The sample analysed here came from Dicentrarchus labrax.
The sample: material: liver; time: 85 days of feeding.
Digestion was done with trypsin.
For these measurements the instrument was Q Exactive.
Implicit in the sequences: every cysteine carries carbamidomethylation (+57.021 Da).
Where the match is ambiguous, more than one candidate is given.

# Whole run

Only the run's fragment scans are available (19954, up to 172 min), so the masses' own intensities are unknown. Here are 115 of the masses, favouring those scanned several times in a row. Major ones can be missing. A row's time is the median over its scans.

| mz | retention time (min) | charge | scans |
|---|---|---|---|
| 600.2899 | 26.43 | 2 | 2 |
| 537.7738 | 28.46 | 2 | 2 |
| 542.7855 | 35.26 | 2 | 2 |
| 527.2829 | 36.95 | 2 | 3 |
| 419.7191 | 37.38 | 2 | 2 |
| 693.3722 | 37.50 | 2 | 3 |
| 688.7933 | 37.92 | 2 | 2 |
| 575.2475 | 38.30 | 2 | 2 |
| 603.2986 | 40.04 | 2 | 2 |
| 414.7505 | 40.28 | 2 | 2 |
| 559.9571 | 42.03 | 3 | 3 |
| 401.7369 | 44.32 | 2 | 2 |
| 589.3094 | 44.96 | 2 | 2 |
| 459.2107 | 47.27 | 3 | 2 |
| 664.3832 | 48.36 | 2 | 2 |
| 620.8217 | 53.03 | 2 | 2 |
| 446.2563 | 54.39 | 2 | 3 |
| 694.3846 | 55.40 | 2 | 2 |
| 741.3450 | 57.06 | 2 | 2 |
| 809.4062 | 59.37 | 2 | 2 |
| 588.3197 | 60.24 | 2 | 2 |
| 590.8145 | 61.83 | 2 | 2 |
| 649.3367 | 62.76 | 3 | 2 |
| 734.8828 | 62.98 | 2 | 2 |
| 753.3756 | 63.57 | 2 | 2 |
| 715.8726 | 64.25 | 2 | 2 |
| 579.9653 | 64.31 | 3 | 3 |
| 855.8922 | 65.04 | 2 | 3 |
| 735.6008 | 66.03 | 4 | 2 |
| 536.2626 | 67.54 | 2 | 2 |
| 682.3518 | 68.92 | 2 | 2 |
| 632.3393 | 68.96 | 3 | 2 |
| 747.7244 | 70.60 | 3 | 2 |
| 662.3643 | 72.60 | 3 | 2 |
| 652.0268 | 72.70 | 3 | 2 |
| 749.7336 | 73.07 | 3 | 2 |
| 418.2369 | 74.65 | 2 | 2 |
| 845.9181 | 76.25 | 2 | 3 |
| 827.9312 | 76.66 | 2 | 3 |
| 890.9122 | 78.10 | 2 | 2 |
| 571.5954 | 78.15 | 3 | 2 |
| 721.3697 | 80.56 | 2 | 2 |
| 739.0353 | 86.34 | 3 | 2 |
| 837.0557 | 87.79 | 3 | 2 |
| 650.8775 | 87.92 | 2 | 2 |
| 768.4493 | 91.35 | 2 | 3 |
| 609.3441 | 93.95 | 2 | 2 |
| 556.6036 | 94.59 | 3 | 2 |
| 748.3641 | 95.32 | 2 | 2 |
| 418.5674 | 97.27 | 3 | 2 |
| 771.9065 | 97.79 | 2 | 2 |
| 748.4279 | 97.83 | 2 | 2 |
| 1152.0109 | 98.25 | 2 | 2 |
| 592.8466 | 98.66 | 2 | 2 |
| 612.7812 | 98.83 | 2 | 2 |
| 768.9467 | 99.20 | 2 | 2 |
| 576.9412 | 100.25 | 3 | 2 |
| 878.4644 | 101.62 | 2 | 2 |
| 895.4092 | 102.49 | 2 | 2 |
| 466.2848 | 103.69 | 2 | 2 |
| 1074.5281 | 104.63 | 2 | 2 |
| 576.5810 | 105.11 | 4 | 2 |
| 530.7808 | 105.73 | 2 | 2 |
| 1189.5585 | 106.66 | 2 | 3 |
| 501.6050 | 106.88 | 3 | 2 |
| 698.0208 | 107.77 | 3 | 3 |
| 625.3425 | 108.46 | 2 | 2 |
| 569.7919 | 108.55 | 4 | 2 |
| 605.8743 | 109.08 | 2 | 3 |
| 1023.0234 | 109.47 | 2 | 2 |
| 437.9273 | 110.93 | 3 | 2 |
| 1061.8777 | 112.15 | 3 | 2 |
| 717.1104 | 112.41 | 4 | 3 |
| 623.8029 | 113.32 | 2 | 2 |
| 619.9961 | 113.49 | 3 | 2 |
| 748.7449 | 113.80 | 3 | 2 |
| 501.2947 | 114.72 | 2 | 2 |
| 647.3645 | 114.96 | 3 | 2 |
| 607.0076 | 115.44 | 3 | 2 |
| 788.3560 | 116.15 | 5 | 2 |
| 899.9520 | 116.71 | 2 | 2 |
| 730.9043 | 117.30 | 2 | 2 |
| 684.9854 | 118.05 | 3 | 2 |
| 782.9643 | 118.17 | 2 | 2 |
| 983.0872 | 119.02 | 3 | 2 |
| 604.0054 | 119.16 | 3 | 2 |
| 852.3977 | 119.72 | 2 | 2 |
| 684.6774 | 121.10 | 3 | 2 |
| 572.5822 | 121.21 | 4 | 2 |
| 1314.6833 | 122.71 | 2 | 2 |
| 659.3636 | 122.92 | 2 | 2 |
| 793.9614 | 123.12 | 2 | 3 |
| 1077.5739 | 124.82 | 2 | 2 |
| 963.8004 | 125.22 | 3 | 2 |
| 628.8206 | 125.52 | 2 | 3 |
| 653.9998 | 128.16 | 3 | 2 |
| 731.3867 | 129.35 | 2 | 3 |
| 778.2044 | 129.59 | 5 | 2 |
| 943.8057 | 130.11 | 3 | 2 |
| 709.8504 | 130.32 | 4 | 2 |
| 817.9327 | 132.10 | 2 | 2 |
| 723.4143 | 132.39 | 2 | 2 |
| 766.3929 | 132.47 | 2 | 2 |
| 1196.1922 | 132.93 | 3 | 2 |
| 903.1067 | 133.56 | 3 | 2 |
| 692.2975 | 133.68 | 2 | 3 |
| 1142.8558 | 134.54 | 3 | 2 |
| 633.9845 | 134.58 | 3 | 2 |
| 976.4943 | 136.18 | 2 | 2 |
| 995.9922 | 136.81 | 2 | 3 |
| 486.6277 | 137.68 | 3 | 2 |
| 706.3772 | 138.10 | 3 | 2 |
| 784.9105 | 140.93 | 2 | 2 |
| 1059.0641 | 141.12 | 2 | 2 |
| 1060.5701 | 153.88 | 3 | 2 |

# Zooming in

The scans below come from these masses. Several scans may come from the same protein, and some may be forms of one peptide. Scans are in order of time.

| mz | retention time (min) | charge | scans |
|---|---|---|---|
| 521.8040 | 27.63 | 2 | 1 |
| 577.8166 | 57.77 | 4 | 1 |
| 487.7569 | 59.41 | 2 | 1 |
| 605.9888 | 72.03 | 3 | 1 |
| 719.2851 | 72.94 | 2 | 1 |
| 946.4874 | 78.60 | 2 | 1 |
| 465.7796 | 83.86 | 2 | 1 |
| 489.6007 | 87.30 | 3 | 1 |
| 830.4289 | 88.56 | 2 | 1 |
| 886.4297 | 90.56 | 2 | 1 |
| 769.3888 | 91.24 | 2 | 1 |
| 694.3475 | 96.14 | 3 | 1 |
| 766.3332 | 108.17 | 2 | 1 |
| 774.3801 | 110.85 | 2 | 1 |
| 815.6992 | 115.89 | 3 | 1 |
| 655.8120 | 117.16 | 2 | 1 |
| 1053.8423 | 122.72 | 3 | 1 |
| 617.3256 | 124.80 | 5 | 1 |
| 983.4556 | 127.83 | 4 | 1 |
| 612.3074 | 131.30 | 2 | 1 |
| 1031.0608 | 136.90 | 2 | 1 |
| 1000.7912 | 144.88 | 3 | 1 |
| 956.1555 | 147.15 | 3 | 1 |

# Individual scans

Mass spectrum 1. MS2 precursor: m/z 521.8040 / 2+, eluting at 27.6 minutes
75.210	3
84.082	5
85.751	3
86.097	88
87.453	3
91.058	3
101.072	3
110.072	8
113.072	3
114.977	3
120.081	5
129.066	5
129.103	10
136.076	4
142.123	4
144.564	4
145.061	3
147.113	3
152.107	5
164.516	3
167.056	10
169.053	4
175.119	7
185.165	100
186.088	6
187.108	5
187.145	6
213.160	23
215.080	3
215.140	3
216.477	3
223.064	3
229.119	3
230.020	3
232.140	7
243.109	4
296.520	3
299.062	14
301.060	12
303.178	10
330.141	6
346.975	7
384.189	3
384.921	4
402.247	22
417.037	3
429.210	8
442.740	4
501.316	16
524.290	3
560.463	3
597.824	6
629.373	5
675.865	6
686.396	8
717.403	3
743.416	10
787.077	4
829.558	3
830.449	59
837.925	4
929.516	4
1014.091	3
Call: LVSGGQVVAGR
Reliability: 0.99
Other contenders: -
From: Adipocyte plasma membrane-associated protein (apmap, A0A8C4H7L1)
Ion assignments: immonium L/I = 86.097 | immonium Q = 101.072 | int AG = 129.066 | int SG = 145.061 | y1 = 175.119 | a2 = 185.165 | int GQ = 186.088 | int VS = 187.108 | b2 = 213.160 | y2 = 232.140 | int GGQ = 243.109 | y3 = 303.178 | int SGGQ = 330.141 | y4 = 402.247 | y5 = 501.316 | y6 = 629.373 | y7 = 686.396 | y8 = 743.416 | y9 = 830.449 | y10 = 929.516

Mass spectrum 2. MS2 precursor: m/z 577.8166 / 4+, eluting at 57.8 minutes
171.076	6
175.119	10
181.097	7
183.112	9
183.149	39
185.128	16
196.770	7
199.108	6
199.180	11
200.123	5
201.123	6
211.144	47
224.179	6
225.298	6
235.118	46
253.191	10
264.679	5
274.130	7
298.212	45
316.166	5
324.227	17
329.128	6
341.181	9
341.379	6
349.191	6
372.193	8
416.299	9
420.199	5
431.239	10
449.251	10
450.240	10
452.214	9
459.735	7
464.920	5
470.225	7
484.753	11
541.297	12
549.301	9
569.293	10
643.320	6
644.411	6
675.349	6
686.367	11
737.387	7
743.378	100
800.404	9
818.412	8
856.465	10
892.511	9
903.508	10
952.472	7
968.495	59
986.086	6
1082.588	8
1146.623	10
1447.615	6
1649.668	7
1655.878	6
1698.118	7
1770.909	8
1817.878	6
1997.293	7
Call: HPTIPDKEVPLLPANHVTMAK
Reliability: 0.99
Other contenders: -
From: Isoleucine--tRNA ligase, mitochondrial (iars2, A0A8C4GS66)
Ion assignments: y2-NH3 = 201.123 | b2 = 235.118 | int PLL = 324.227 | int PDK = 341.181 | y3 = 349.191 | int PANH = 420.199 | y12+++ = 431.239 | b4 = 449.251 | y4 = 450.240 | b8++ = 459.735 | int PDKE = 470.225 | y9++ = 484.753 | y10++ = 541.297 | y5 = 549.301 | int PDKEV = 569.293 | b6-H2O = 643.320 | y6 = 686.367 | y7 = 800.404 | y9 = 968.495

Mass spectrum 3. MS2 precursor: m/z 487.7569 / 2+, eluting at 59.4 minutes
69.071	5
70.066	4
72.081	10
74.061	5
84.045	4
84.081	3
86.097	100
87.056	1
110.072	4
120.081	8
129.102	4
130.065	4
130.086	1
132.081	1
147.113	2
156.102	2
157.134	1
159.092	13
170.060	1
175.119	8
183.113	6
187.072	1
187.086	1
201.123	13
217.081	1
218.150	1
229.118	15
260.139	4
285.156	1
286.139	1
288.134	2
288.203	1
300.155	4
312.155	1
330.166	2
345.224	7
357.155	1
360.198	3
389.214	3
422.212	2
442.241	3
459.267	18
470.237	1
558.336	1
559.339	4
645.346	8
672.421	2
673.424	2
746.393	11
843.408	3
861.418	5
Call: IDTWNGLR
Reliability: 0.99
Other contenders: -
From: Lysosome membrane protein 2 (scarb2a, A0A8C4DEG6)
Ion assignments: immonium T = 74.061 | immonium L/I = 86.097 | immonium N = 87.056 | immonium W = 159.092 | y1 = 175.119 | a2 = 201.123 | int DT = 217.081 | b2 = 229.118 | int TW-CO = 260.139 | int NGL = 285.156 | int TW = 288.134 | y2 = 288.203 | b3-H2O = 312.155 | b3 = 330.166 | y3 = 345.224 | y7-H2O++ = 422.212 | y4-NH3 = 442.241 | y4 = 459.267 | y5 = 645.346 | y6 = 746.393 | y7-H2O = 843.408 | y7 = 861.418

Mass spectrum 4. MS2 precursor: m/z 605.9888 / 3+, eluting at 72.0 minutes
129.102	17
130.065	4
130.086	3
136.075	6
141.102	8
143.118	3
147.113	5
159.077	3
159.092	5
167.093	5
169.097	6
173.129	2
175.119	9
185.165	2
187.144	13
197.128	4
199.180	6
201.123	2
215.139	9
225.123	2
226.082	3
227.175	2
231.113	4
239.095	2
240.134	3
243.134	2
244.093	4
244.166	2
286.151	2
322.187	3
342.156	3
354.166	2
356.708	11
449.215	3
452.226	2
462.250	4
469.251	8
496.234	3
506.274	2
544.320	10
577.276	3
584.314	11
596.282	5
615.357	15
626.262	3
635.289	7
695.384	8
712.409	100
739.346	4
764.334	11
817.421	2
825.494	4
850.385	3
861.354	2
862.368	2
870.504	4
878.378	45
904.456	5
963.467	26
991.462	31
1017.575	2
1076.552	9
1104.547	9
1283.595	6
Call: REYWENLLPASGRPK
Reliability: 0.99
Other contenders: -
From: Hcy-binding domain-containing protein (A0A8P4G9Z0)
Ion assignments: y1-H2O = 129.102 | y1-NH3 = 130.086 | immonium Y = 136.075 | int PA-CO = 141.102 | y1 = 147.113 | int AS = 159.077 | immonium W = 159.092 | int PA = 169.097 | int LL-CO = 199.180 | int EN-H2O = 226.082 | int LL = 227.175 | int EN = 244.093 | y2 = 244.166 | b2 = 286.151 | y7++ = 356.708 | b3 = 449.215 | int PASGR = 469.251 | b7++ = 496.234 | y5 = 544.320 | y6 = 615.357 | b4 = 635.289 | y7-NH3 = 695.384 | y7 = 712.409 | b5 = 764.334 | y8 = 825.494 | a6 = 850.385 | b6-NH3 = 861.354 | b6 = 878.378 | a7 = 963.467 | b7 = 991.462 | a8 = 1076.552 | b8 = 1104.547

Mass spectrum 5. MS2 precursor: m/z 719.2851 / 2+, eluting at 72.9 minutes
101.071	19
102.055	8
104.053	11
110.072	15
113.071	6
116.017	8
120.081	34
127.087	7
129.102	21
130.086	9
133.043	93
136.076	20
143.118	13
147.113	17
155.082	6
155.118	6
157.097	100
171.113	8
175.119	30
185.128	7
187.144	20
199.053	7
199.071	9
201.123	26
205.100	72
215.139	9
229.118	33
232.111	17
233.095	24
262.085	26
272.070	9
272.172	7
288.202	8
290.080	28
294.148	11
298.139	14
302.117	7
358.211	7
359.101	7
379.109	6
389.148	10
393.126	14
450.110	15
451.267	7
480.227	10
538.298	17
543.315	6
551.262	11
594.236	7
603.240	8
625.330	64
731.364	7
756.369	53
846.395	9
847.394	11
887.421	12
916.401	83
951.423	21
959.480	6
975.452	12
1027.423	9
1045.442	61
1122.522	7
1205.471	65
Call: TMCECMSSYLR
Reliability: 0.99
Other contenders: -
From: Cullin family profile domain-containing protein (cul3b, A0A8P4GNB2)
Ion assignments: immonium E = 102.055 | immonium M = 104.053 | immonium C(cam) = 133.043 | immonium Y = 136.076 | y1 = 175.119 | a2 = 205.100 | b2 = 233.095 | int CE-CO = 262.085 | int CE-H2O = 272.070 | y2 = 288.202 | int CE = 290.080 | int CMS = 379.109 | b3 = 393.126 | int CEC = 450.110 | y3 = 451.267 | y4 = 538.298 | y9-H2O++ = 594.236 | y9++ = 603.240 | y5 = 625.330 | y6 = 756.369 | y7 = 916.401 | y8-H2O = 1027.423 | y8 = 1045.442 | y9 = 1205.471

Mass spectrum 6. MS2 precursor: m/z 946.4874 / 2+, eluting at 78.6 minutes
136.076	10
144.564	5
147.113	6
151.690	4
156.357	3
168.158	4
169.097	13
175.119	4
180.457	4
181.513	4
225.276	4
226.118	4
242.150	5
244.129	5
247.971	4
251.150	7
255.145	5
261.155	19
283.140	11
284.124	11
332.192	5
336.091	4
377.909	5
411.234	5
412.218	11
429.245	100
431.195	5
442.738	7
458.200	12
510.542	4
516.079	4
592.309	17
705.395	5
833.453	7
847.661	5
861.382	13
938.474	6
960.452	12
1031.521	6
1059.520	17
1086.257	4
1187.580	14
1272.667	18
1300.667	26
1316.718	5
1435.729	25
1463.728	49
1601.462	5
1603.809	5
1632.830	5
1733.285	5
Call: ARDDFQQVVQLYPANK
Reliability: 0.99
Other contenders: -
From: peptidylprolyl isomerase (fkbp4, A0A8C4IJJ5)
Ion assignments: immonium Y = 136.076 | y1 = 147.113 | int PA = 169.097 | int QL = 242.150 | y2-NH3 = 244.129 | y2 = 261.155 | int PAN = 283.140 | y3 = 332.192 | y4-H2O = 411.234 | y4-NH3 = 412.218 | y4 = 429.245 | b4 = 458.200 | y5 = 592.309 | y6 = 705.395 | y7 = 833.453 | b7 = 861.382 | b8 = 960.452 | a9 = 1031.521 | b9 = 1059.520 | b10 = 1187.580 | a11 = 1272.667 | b11 = 1300.667 | a12 = 1435.729 | b12 = 1463.728

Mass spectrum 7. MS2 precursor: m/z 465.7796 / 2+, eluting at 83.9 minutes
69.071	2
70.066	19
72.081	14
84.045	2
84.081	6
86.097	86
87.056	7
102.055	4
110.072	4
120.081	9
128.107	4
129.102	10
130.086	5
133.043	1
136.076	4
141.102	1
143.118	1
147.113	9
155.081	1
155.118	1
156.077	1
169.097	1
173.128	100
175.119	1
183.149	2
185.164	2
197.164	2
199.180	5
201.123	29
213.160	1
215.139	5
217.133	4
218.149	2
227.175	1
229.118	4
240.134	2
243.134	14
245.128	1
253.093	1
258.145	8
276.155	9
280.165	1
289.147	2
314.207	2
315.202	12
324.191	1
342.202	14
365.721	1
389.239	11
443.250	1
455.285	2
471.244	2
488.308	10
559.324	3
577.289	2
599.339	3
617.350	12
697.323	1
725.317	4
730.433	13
Call: SLLELEVK
Reliability: 0.45
Other contenders: SLLELVEK (0.05); another sequence or form (0.50)
From: Fin bud initiation factor a (A0A8C4H7R5), if the peptide is right
Ion assignments under the best match: immonium V = 72.081 | immonium E-H2O = 84.045 | immonium K-NH3 = 84.081 | immonium L/I = 86.097 | immonium E = 102.055 | y1-H2O = 129.102 | y1-NH3 = 130.086 | y1 = 147.113 | a2 = 173.128 | int LL-CO = 199.180 | b2 = 201.123 | int LE-CO = 215.139 | int LL = 227.175 | int EV = 229.118 | int LE = 243.134 | b3 = 314.207 | int LEV-H2O = 324.191 | int LEV = 342.202 | y6++ = 365.721 | b4 = 443.250 | int ELEV = 471.244 | y4 = 488.308 | y5-H2O = 599.339 | y5 = 617.350 | y6 = 730.433

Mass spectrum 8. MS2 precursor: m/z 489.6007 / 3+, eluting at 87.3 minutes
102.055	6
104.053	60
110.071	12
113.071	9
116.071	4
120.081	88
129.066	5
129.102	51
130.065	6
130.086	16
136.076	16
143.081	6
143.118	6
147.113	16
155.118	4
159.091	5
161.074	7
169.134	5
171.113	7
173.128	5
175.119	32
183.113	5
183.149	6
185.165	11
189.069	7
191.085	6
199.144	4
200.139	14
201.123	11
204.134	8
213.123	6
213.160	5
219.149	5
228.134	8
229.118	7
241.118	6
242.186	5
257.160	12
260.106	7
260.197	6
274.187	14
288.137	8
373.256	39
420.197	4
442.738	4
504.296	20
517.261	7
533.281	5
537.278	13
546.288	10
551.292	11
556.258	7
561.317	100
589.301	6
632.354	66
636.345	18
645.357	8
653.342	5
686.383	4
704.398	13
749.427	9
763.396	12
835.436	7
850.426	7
Call: LKEVFSMAGMVVR
Reliability: 0.99
Other contenders: -
From: RRM domain-containing protein (hnrnpm, A0A8C4EA80)
Ion assignments: immonium E = 102.055 | immonium M = 104.053 | immonium F = 120.081 | int AG = 129.066 | int GM-CO = 161.074 | y1 = 175.119 | int GM = 189.069 | int VV = 199.144 | int EV-CO = 201.123 | int EV = 229.118 | b2 = 242.186 | y2-NH3 = 257.160 | int MAG = 260.106 | y2 = 274.187 | int GMV = 288.137 | y3 = 373.256 | y4 = 504.296 | y5 = 561.317 | y6 = 632.354 | b6-H2O = 686.383 | b6 = 704.398 | y7 = 763.396 | b7 = 835.436 | y8 = 850.426

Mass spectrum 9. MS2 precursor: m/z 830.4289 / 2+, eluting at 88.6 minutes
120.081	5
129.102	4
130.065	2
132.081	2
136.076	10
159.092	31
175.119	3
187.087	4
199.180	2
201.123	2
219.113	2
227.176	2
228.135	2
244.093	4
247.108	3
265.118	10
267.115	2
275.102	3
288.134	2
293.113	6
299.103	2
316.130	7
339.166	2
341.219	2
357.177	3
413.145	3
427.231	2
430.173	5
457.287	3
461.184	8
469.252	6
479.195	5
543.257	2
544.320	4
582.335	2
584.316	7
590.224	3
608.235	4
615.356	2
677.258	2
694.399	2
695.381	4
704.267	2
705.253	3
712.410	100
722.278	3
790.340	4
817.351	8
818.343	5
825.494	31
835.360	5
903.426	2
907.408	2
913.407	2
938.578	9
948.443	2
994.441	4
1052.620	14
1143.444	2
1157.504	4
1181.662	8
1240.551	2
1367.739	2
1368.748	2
Against scan 4, this peptide measures about 156.10 Da lighter. The peaks in common include that scan's y5, y6, y7 and y8. Moved by the same mass: that scan's b3 to 293.113 (b2 here), b4 to 479.195 (b3 here), b5 to 608.235 (b4 here), b6 to 722.278 (b5 here), b7 to 835.360 (b6 here).
Call: EYWENLLPASGRPK
Reliability: 0.99
Other contenders: -
From: Hcy-binding domain-containing protein (A0A8P4G9Z0)
Ion assignments: y1-H2O = 129.102 | immonium Y = 136.076 | immonium W = 159.092 | int LL-CO = 199.180 | int LL = 227.176 | int NL = 228.135 | a2 = 265.118 | b2-H2O = 275.102 | int WE-CO = 288.134 | b2 = 293.113 | int WE = 316.130 | int NLL = 341.219 | int WEN = 430.173 | y4 = 457.287 | b3-H2O = 461.184 | int PASGR = 469.252 | b3 = 479.195 | int WENL = 543.257 | y5 = 544.320 | y11-H2O++ = 582.335 | b4-H2O = 590.224 | b4 = 608.235 | y6 = 615.356 | y7-H2O = 694.399 | y7-NH3 = 695.381 | b5-H2O = 704.267 | b5-NH3 = 705.253 | y7 = 712.410 | b5 = 722.278 | b6-H2O = 817.351 | b6-NH3 = 818.343 | y8 = 825.494 | b6 = 835.360 | y9 = 938.578 | b7 = 948.443 | y10 = 1052.620 | y11 = 1181.662 | y12 = 1367.739 | y12 13C = 1368.748
Probably mixed in: GADIM[Oxidation]YSGTIDCWR, charge 2, m/z 830.86; its peaks: y1 = 175.119 | b3 = 244.093 | b4 = 357.177 | y7 = 907.408 | y8 = 994.441 | y9 = 1157.504

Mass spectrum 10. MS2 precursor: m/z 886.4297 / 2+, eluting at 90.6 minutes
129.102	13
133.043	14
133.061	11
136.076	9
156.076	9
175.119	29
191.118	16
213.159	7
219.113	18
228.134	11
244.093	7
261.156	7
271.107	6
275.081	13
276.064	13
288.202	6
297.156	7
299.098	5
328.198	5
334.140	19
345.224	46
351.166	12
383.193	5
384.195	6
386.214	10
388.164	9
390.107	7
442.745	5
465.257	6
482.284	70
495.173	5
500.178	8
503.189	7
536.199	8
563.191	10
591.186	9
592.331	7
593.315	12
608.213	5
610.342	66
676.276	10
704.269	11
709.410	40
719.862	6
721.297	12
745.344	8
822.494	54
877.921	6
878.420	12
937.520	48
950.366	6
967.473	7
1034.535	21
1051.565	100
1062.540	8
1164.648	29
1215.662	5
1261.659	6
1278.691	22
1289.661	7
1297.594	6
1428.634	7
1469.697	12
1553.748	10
Call: FADCNLNDLVQHGLR
Reliability: 0.99
Other contenders: -
From: Proteasome subunit alpha type (psma1, A0A8C4F3R5)
Ion assignments: immonium C(cam) = 133.043 | y1 = 175.119 | a2 = 191.118 | int LV = 213.159 | b2 = 219.113 | int NL = 228.134 | int CN = 275.081 | int DC = 276.064 | y2 = 288.202 | y3-NH3 = 328.198 | b3 = 334.140 | y3 = 345.224 | int CNL = 388.164 | int DCN = 390.107 | y4-NH3 = 465.257 | y4 = 482.284 | int DCNL = 503.189 | b5-NH3 = 591.186 | y5-NH3 = 593.315 | b5 = 608.213 | y5 = 610.342 | b6-NH3 = 704.269 | y6 = 709.410 | y12++ = 719.862 | b6 = 721.297 | y7 = 822.494 | precursor-NH3++ = 877.921 | precursor-NH3++ 13C = 878.420 | y8 = 937.520 | b8 = 950.366 | y9-NH3 = 1034.535 | y9 = 1051.565 | y10 = 1164.648 | y11-NH3 = 1261.659 | y11 = 1278.691 | y13 = 1553.748

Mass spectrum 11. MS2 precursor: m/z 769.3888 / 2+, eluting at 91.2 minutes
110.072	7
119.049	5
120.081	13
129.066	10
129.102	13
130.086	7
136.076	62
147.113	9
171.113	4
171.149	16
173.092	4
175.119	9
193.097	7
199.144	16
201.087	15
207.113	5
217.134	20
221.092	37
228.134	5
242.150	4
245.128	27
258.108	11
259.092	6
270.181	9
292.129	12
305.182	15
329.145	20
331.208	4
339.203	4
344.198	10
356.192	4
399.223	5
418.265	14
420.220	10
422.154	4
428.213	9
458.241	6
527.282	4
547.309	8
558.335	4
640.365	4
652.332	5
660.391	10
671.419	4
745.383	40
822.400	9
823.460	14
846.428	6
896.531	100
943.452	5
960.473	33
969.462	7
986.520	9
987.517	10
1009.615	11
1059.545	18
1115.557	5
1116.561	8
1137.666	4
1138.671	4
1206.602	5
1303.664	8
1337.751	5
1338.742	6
Call: AYPFVNTPLDSASR
Reliability: 0.99
Other contenders: -
From: Transferrin receptor protein 2 (tfr2, A0A8P4G187)
Ion assignments: immonium F = 120.081 | immonium Y = 136.076 | y1 = 175.119 | a2 = 207.113 | int PFV = 344.198 | y4 = 420.220 | int PFVN = 458.241 | y12++ = 652.332 | y7 = 745.383 | y8 = 846.428 | y9-NH3 = 943.452 | y9 = 960.473 | y10 = 1059.545 | y11 = 1206.602 | y12 = 1303.664
Probably mixed in: VVAEQIPQLVQGVR, charge 2, m/z 768.45; its peaks: b2 = 199.144 | b3 = 270.181 | y3 = 331.208 | b4 = 399.223 | b5 = 527.282 | y5 = 558.335 | b6 = 640.365 | y6 = 671.419 | y8 = 896.531 | y9 = 1009.615 | y10 = 1137.666 | y12 = 1337.751

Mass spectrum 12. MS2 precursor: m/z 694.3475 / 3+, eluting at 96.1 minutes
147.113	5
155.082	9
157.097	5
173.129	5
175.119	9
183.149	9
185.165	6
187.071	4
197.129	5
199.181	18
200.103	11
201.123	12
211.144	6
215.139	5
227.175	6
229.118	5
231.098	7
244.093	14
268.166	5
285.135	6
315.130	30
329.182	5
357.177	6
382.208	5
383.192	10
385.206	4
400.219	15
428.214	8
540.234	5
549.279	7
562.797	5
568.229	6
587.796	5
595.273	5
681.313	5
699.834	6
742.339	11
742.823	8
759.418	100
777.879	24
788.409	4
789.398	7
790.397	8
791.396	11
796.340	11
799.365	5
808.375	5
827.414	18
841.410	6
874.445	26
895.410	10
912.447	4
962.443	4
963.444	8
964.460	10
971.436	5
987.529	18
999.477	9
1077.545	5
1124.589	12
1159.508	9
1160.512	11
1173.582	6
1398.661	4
Call: AGADIVGVNCHLDPLTCIR
Reliability: 0.99
Other contenders: -
From: a variant or close relative of Hcy-binding domain-containing protein (A0A8P4G9Z0)
Ion assignments: int VG = 157.097 | y1 = 175.119 | int PL-CO = 183.149 | int AD = 187.071 | int LT-H2O = 197.129 | b3 = 200.103 | int DI-CO = 201.123 | int PL = 211.144 | int LT = 215.139 | int DI = 229.118 | int GAD = 244.093 | b4 = 315.130 | int GADI = 357.177 | int DIVG = 385.206 | a5 = 400.219 | b5 = 428.214 | y4 = 549.279 | y9++ = 562.797 | y11++ = 699.834 | y6 = 759.418 | y13++ = 777.879 | y14++ = 827.414 | y7 = 874.445 | y8 = 987.529 | y9 = 1124.589 | y11 = 1398.661

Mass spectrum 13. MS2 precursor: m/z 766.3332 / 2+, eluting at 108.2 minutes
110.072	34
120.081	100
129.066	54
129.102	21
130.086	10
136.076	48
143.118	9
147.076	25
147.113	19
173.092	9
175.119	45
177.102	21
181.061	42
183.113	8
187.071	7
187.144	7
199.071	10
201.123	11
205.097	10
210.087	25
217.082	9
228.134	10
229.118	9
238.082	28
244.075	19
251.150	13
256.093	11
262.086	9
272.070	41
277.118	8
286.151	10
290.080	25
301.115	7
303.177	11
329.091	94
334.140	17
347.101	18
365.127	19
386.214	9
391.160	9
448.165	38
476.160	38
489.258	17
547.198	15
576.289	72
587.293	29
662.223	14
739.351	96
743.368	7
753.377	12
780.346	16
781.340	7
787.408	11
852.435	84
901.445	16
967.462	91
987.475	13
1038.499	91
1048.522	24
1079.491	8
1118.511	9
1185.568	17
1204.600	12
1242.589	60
Call: ECGFADLYSWQR
Reliability: 0.99
Other contenders: -
From: Isoleucine--tRNA ligase, mitochondrial (iars2, A0A8C4GS66)
Ion assignments: immonium F = 120.081 | immonium Y = 136.076 | y1 = 175.119 | int GF-CO = 177.102 | int AD = 187.071 | int DL-CO = 201.123 | int GF = 205.097 | int DL = 229.118 | a2 = 262.086 | b2-H2O = 272.070 | y2-NH3 = 286.151 | b2 = 290.080 | y2 = 303.177 | b3-H2O = 329.091 | int FAD = 334.140 | b3 = 347.101 | int CGF = 365.127 | int GFAD = 391.160 | b4-H2O = 476.160 | y3 = 489.258 | b5-H2O = 547.198 | y4 = 576.289 | b6-H2O = 662.223 | y5 = 739.351 | y6 = 852.435 | y7 = 967.462 | y8 = 1038.499 | y9 = 1185.568 | y10 = 1242.589
Probably mixed in: GGLDAMSFSLDYQK, charge 2, m/z 766.36; its peaks: y1 = 147.113 | b3 = 228.134 | y6 = 753.377 | y8 = 987.475 | y9 = 1118.511

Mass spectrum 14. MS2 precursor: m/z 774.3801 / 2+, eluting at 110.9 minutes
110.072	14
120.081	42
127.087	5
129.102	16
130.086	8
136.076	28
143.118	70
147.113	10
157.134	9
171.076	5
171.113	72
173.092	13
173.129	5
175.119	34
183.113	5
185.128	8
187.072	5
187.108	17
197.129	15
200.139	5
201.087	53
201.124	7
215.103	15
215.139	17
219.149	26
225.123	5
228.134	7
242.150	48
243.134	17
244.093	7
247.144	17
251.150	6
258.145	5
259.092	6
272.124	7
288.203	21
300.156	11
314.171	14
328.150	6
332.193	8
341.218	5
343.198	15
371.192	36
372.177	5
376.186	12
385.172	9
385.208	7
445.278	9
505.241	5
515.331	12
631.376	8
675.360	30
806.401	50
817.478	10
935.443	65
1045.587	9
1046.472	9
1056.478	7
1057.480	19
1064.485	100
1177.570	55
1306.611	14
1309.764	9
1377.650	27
Call: AVAEIEEMCNILR
Reliability: 0.99
Other contenders: -
From: Glycine amidinotransferase (A0A8C4DNE3)
Ion assignments: a2 = 143.118 | b2 = 171.113 | int AE-CO = 173.092 | y1 = 175.119 | int NI-CO = 200.139 | int AE = 201.087 | int EI-CO = 215.139 | int EI-H2O = 225.123 | int NI = 228.134 | b3 = 242.150 | int EI = 243.134 | int EE = 259.092 | y2 = 288.203 | int VAE = 300.156 | int AEI = 314.171 | int NIL = 341.218 | a4 = 343.198 | b4 = 371.192 | int EIE = 372.177 | y4 = 515.331 | y5 = 675.360 | y6 = 806.401 | y7 = 935.443 | y8-H2O = 1046.472 | y8 = 1064.485 | y9 = 1177.570 | y10 = 1306.611 | y11 = 1377.650

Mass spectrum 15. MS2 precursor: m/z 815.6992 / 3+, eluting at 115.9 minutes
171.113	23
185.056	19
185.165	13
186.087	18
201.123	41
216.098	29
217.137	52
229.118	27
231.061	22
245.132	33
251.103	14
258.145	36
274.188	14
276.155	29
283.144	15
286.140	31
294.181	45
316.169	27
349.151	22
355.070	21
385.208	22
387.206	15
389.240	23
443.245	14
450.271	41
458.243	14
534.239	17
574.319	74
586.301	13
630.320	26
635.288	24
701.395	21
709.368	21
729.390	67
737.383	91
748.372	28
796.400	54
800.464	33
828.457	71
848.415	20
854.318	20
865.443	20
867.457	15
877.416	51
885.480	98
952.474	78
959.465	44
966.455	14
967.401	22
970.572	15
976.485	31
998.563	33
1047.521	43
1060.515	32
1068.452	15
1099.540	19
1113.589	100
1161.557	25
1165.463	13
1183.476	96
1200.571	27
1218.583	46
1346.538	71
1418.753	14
Call: DDIEEDHLTDYFSQYGQIEK
Reliability: 0.99
Other contenders: -
From: RRM domain-containing protein (A0A8C4DCM2)
Ion assignments: b2 = 231.061 | y2-H2O = 258.145 | y2 = 276.155 | int QYG = 349.151 | y3 = 389.240 | y5 = 574.319 | y6 = 737.383 | y7-NH3 = 848.415 | b7 = 854.318 | y7 = 865.443 | y8 = 952.474 | b8 = 967.401 | b9 = 1068.452 | y9 = 1099.540 | b10-H2O = 1165.463 | b10 = 1183.476 | b11 = 1346.538

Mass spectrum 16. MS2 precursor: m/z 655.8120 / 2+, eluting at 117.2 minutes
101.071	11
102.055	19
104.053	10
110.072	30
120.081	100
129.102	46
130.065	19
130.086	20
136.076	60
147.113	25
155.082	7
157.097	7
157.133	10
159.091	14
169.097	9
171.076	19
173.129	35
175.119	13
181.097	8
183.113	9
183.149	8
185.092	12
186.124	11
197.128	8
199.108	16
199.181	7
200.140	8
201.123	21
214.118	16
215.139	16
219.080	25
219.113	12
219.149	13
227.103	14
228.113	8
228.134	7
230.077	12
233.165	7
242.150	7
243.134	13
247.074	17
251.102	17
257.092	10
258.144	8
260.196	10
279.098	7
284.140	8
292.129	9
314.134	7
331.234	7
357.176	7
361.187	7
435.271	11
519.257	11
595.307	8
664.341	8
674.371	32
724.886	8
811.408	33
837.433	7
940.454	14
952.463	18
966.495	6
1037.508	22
Call: WSPEFNDFLR
Reliability: 0.99
Other contenders: -
From: non-specific serine/threonine protein kinase (slka, A0A8C4HRX0)
Ion assignments: immonium E = 102.055 | immonium F = 120.081 | immonium W = 159.091 | y1 = 175.119 | int SPE = 314.134 | y3 = 435.271 | y8++ = 519.257 | y5 = 664.341 | y6 = 811.408 | y7 = 940.454 | y8 = 1037.508

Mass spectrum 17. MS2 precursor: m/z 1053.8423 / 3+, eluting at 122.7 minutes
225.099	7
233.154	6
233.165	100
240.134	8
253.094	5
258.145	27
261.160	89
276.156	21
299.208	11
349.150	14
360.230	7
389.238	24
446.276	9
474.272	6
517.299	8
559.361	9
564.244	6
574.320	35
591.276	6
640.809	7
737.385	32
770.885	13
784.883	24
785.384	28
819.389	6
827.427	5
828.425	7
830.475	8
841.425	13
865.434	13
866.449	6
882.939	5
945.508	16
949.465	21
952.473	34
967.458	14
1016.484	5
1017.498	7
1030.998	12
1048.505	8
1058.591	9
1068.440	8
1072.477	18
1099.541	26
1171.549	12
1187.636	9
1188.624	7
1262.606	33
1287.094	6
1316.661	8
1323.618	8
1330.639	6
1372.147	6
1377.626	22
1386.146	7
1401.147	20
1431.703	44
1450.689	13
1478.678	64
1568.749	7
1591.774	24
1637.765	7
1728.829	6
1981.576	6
Against scan 15, this peptide measures about 714.43 Da heavier. Recurring here: that scan's y2, y3, y5, y6, y7, y8 and y9. Moved by the same mass: scan 15's b2 to 945.508 (b9 here), b7 to 1568.749 (b14 here).
Call: IFVGGLKDDIEEDHLTDYFSQYGQIEK
Reliability: 0.99
Other contenders: -
From: RRM domain-containing protein (A0A8C4DCM2)
Ion assignments: int DH-CO = 225.099 | a2 = 233.165 | int DH = 253.094 | y2-H2O = 258.145 | b2 = 261.160 | y2 = 276.156 | int GLK = 299.208 | int QYG = 349.150 | b3 = 360.230 | y3 = 389.238 | a5 = 446.276 | b5 = 474.272 | y4 = 517.299 | y5 = 574.320 | y6 = 737.385 | b14++ = 784.883 | b14++ 13C = 785.384 | b8 = 830.475 | b15++ = 841.425 | y7 = 865.434 | b16-H2O++ = 882.939 | b9 = 945.508 | b17++ = 949.465 | y8 = 952.473 | b18++ = 1030.998 | b10 = 1058.591 | y9 = 1099.541 | b11 = 1187.636 | y10 = 1262.606 | y21++ = 1287.094 | b12 = 1316.661 | y23++ = 1372.147 | y11 = 1377.626 | b24++ = 1386.146 | b13 = 1431.703 | y12 = 1478.678 | b14 = 1568.749 | y13 = 1591.774 | y14 = 1728.829

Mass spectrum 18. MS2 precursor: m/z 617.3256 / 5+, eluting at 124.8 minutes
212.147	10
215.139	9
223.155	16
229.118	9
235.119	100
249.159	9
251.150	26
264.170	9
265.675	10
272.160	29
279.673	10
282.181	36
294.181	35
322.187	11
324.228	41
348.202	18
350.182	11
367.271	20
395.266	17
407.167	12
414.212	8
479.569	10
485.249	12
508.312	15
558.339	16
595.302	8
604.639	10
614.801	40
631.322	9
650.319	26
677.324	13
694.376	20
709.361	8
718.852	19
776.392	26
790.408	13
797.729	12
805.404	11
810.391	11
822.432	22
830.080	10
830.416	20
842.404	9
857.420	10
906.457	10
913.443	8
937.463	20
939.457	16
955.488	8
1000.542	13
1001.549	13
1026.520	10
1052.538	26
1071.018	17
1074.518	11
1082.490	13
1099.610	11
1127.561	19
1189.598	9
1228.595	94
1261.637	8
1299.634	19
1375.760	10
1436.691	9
Call: SIAPILPHLAEEVYLHAPGHDQGETLFK
Reliability: 0.99
Other contenders: -
From: Isoleucine--tRNA ligase, mitochondrial (iars2, A0A8C4GS66)
Ion assignments: int TL = 215.139 | int HL-CO = 223.155 | int EV = 229.118 | int PH = 235.119 | int HL = 251.150 | b3 = 272.160 | int IAP = 282.181 | y2 = 294.181 | int HLA = 322.187 | int PIL = 324.228 | int LPH = 348.202 | int IAPI = 395.266 | int PGHD = 407.167 | int YLH = 414.212 | y13+++ = 479.569 | int YLHA = 485.249 | y4 = 508.312 | int PILPH = 558.339 | y16+++ = 604.639 | y11++ = 614.801 | y12++ = 650.319 | int PHLAEE = 677.324 | y6 = 694.376 | y13++ = 718.852 | y21+++ = 797.729 | y7-NH3 = 805.404 | y7 = 822.432 | y22+++ = 830.080 | y22+++ 13C = 830.416 | y16++ = 906.457 | y8 = 937.463 | y19++ = 1071.018 | y9 = 1074.518 | y20++ = 1127.561 | y11 = 1228.595 | y12 = 1299.634 | y13 = 1436.691

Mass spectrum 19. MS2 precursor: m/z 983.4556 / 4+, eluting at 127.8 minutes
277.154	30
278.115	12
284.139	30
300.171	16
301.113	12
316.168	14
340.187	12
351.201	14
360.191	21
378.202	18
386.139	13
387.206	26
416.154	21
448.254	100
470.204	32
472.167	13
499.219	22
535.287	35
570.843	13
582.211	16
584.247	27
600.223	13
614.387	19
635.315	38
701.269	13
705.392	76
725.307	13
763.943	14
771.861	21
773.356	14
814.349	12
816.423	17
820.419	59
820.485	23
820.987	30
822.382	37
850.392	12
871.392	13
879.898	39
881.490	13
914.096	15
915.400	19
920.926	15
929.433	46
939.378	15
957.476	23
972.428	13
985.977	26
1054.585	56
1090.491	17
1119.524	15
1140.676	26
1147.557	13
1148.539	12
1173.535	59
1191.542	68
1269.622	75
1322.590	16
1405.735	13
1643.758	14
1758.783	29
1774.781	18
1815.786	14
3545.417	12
Call: not identified

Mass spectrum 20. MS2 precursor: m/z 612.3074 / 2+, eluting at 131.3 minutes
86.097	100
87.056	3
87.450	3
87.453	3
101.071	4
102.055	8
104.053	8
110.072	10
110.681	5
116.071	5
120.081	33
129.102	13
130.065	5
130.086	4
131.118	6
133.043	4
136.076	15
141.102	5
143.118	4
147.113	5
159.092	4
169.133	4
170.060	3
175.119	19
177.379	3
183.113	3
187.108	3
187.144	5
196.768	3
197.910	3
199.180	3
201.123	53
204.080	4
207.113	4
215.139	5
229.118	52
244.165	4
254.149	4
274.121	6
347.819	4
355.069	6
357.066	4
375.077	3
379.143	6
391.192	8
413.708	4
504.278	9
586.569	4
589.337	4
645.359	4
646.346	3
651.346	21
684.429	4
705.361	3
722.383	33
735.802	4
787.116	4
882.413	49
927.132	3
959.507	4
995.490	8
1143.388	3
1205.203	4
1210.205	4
Call: DLICAFLTDR
Reliability: 0.99
Other contenders: -
From: Rho-associated protein kinase 2 (rock2b, A0A8C4H4Z3)
Ion assignments: immonium L/I = 86.097 | immonium F = 120.081 | immonium C(cam) = 133.043 | y1 = 175.119 | int LT-CO = 187.144 | a2 = 201.123 | int LT = 215.139 | b2 = 229.118 | int IC = 274.121 | int CAF = 379.143 | y3 = 391.192 | y4 = 504.278 | y5 = 651.346 | y6-NH3 = 705.361 | y6 = 722.383 | y7 = 882.413 | y8 = 995.490

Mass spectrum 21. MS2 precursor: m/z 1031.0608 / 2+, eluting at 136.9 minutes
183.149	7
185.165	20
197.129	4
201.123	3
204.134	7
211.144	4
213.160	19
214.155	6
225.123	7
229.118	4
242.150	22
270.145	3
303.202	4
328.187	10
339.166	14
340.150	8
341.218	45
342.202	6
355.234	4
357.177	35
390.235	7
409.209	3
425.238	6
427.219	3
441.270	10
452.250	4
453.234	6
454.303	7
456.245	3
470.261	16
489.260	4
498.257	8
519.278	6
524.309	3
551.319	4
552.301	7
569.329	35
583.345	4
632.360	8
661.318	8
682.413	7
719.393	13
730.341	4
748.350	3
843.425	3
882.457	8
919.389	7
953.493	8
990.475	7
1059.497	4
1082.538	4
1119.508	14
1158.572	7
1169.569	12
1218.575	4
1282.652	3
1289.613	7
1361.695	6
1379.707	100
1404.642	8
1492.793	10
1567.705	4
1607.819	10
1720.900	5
Call: VIQLDIPISEAYSLESVGK
Reliability: 0.99
Other contenders: -
From: N-acyl-aromatic-L-amino acid amidohydrolase (LOC127354678, A0A8C4E6Q7)
Ion assignments: int IP-CO = 183.149 | a2 = 185.165 | int IS = 201.123 | y2 = 204.134 | int IP = 211.144 | b2 = 213.160 | int IQ-CO = 214.155 | int LD = 229.118 | int IQ = 242.150 | y3 = 303.202 | b3 = 341.218 | int LDI = 342.202 | int IQL = 355.234 | int QLD = 357.177 | y4 = 390.235 | int PISE = 427.219 | b4 = 454.303 | int IQLD = 470.261 | int PISEA = 498.257 | y5 = 519.278 | b5-H2O = 551.319 | b5-NH3 = 552.301 | b5 = 569.329 | y6 = 632.360 | int PISEAY = 661.318 | b6 = 682.413 | y7 = 719.393 | y8 = 882.457 | y9 = 953.493 | y10 = 1082.538 | y11 = 1169.569 | y12 = 1282.652 | y13-H2O = 1361.695 | y13 = 1379.707 | y14 = 1492.793 | y15 = 1607.819 | y16 = 1720.900
Probably mixed in: LNGPLYDAVSIAEDDQWR, charge 2, m/z 1031.50; its peaks: y3 = 489.260 | y7 = 919.389 | y9 = 1119.508 | y10 = 1218.575 | y11 = 1289.613 | y12 = 1404.642 | y13 = 1567.705

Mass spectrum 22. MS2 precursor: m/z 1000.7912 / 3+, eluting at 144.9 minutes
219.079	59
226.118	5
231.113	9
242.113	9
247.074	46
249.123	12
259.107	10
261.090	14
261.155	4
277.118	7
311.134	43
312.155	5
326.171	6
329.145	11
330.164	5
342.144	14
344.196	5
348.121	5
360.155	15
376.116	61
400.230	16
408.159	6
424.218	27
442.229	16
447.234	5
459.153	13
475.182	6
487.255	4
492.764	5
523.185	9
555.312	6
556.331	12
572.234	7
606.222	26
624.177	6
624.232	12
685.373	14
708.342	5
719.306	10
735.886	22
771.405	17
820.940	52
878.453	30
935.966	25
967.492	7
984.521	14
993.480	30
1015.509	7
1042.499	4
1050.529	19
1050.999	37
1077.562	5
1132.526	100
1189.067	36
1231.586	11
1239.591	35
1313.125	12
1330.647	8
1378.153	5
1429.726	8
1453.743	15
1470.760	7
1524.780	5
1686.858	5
Call: DMEFTIYDDDDVAPFLEGLEERPQR
Reliability: 0.99
Other contenders: -
From: Proteasome subunit alpha type (psma1, A0A8C4F3R5)
Ion assignments: a2 = 219.079 | int PQ = 226.118 | int FT-H2O = 231.113 | b2 = 247.074 | int FT = 249.123 | int EF-H2O = 259.107 | int ME = 261.090 | int EF = 277.118 | a3 = 348.121 | b3 = 376.116 | y3 = 400.230 | int MEF = 408.159 | int PFLE = 487.255 | y8++ = 492.764 | b4 = 523.185 | y4 = 556.331 | b5-H2O = 606.222 | b5 = 624.232 | y5 = 685.373 | b6-H2O = 719.306 | y12++ = 735.886 | y13++ = 771.405 | y14++ = 820.940 | y15++ = 878.453 | y16++ = 935.966 | y8-NH3 = 967.492 | y8 = 984.521 | y17++ = 993.480 | y18++ = 1050.999 | y19++ = 1132.526 | y20++ = 1189.067 | y21++ = 1239.591 | y22++ = 1313.125 | y12-NH3 = 1453.743 | y12 = 1470.760 | y13-NH3 = 1524.780

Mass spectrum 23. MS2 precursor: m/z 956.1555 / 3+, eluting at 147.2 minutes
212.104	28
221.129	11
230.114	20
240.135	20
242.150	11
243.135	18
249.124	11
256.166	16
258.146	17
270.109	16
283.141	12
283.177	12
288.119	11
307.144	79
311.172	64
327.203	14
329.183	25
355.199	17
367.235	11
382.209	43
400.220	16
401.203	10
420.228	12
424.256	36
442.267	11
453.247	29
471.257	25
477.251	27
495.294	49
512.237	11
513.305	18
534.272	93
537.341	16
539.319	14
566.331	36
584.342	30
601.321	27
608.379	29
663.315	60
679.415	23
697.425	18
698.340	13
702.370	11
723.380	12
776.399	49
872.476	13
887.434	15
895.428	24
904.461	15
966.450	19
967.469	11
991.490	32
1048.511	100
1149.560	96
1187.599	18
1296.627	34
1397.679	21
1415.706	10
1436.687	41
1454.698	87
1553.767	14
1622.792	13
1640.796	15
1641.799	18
Call: AASVAALLGTELESVGTFTGSQLEGGICK
Reliability: 0.99
Other contenders: -
From: Isoleucine--tRNA ligase, mitochondrial (iars2, A0A8C4GS66)
Ion assignments: b3-H2O = 212.104 | int TF-CO = 221.129 | b3 = 230.114 | int ASV-H2O = 240.135 | int QL = 242.150 | int EL = 243.135 | int TF = 249.124 | int AAL = 256.166 | int ASV = 258.146 | int GTE-H2O = 270.109 | int GTE = 288.119 | y2 = 307.144 | b4-H2O = 311.172 | b4 = 329.183 | b5-H2O = 382.209 | b5 = 400.220 | int LGTE = 401.203 | y3 = 420.228 | b6-H2O = 453.247 | b6 = 471.257 | y4 = 477.251 | y5 = 534.272 | b7-H2O = 566.331 | b7 = 584.342 | y6 = 663.315 | b8-H2O = 679.415 | b8 = 697.425 | y7 = 776.399 | y8-NH3 = 887.434 | y8 = 904.461 | y9 = 991.490 | y10 = 1048.511 | y11 = 1149.560 | y12 = 1296.627 | y13 = 1397.679 | y14-H2O = 1436.687 | y14 = 1454.698 | y15 = 1553.767 | y16-H2O = 1622.792 | y16 = 1640.796 | y16 13C = 1641.799
Probably mixed in: GLTLIEVWEGLTPEDIK, charge 2, m/z 957.02; its peaks: y5 = 601.321 | y6 = 702.370 | y8 = 872.476 | y10 = 1187.599 | y12 = 1415.706

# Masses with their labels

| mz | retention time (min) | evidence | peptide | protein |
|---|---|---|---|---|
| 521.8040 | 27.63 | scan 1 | LVSGGQVVAGR | apmap |
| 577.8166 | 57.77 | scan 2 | HPTIPDKEVPLLPANHVTMAK | iars2 |
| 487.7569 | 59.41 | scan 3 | IDTWNGLR | scarb2a |
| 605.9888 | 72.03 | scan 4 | REYWENLLPASGRPK | Hcy-binding domain-containing protein (A0A8P4G9Z0) |
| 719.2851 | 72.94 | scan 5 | TMCECMSSYLR | cul3b |
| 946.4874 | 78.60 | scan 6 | ARDDFQQVVQLYPANK | fkbp4 |
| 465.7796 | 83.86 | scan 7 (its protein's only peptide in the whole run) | SLLELEVK (only a guess) | Fin bud initiation factor a (A0A8C4H7R5), if the peptide is right (rests on one peptide) |
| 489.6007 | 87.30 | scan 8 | LKEVFSMAGMVVR | hnrnpm |
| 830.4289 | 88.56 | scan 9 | EYWENLLPASGRPK | Hcy-binding domain-containing protein (A0A8P4G9Z0) |
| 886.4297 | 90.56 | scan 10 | FADCNLNDLVQHGLR | psma1 |
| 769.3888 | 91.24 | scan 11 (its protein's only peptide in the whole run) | AYPFVNTPLDSASR | tfr2 (rests on one peptide) |
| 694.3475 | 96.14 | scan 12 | AGADIVGVNCHLDPLTCIR | a variant or close relative of Hcy-binding domain-containing protein (A0A8P4G9Z0) |
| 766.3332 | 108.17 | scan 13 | ECGFADLYSWQR | iars2 |
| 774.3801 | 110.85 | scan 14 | AVAEIEEMCNILR | Glycine amidinotransferase (A0A8C4DNE3) |
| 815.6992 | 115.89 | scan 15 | DDIEEDHLTDYFSQYGQIEK | RRM domain-containing protein (A0A8C4DCM2) |
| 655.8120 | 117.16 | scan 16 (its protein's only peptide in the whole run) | WSPEFNDFLR | slka (rests on one peptide) |
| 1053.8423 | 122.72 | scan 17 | IFVGGLKDDIEEDHLTDYFSQYGQIEK | RRM domain-containing protein (A0A8C4DCM2) |
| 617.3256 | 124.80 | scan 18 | SIAPILPHLAEEVYLHAPGHDQGETLFK | iars2 |
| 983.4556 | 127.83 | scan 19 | unknown | - |
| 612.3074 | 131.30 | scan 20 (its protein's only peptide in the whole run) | DLICAFLTDR | rock2b (rests on one peptide) |
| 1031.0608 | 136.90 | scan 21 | VIQLDIPISEAYSLESVGK | N-acyl-aromatic-L-amino acid amidohydrolase (A0A8C4E6Q7) |
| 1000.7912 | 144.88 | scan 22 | DMEFTIYDDDDVAPFLEGLEERPQR | psma1 |
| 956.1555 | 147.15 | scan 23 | AASVAALLGTELESVGTFTGSQLEGGICK | iars2 |

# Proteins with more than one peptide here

- Scans 2, 13, 18 and 23: 4 peptides of Isoleucine--tRNA ligase, mitochondrial (iars2, A0A8C4GS66). These scans cover residues 92-103, 337-386 and 859-886 of its 1039 residues.
- Scans 4, 9 and 12: 3 peptides of Hcy-binding domain-containing protein (A0A8P4G9Z0) or of its close relatives.
- Scans 10 and 22: 2 peptides of Proteasome subunit alpha type (psma1, A0A8C4F3R5). These scans cover residues 183-197 and 222-246 of its 267 residues.
- Scans 15 and 17: 2 peptides of RRM domain-containing protein (A0A8C4DCM2). These scans cover residues 153-179 of its 357 residues.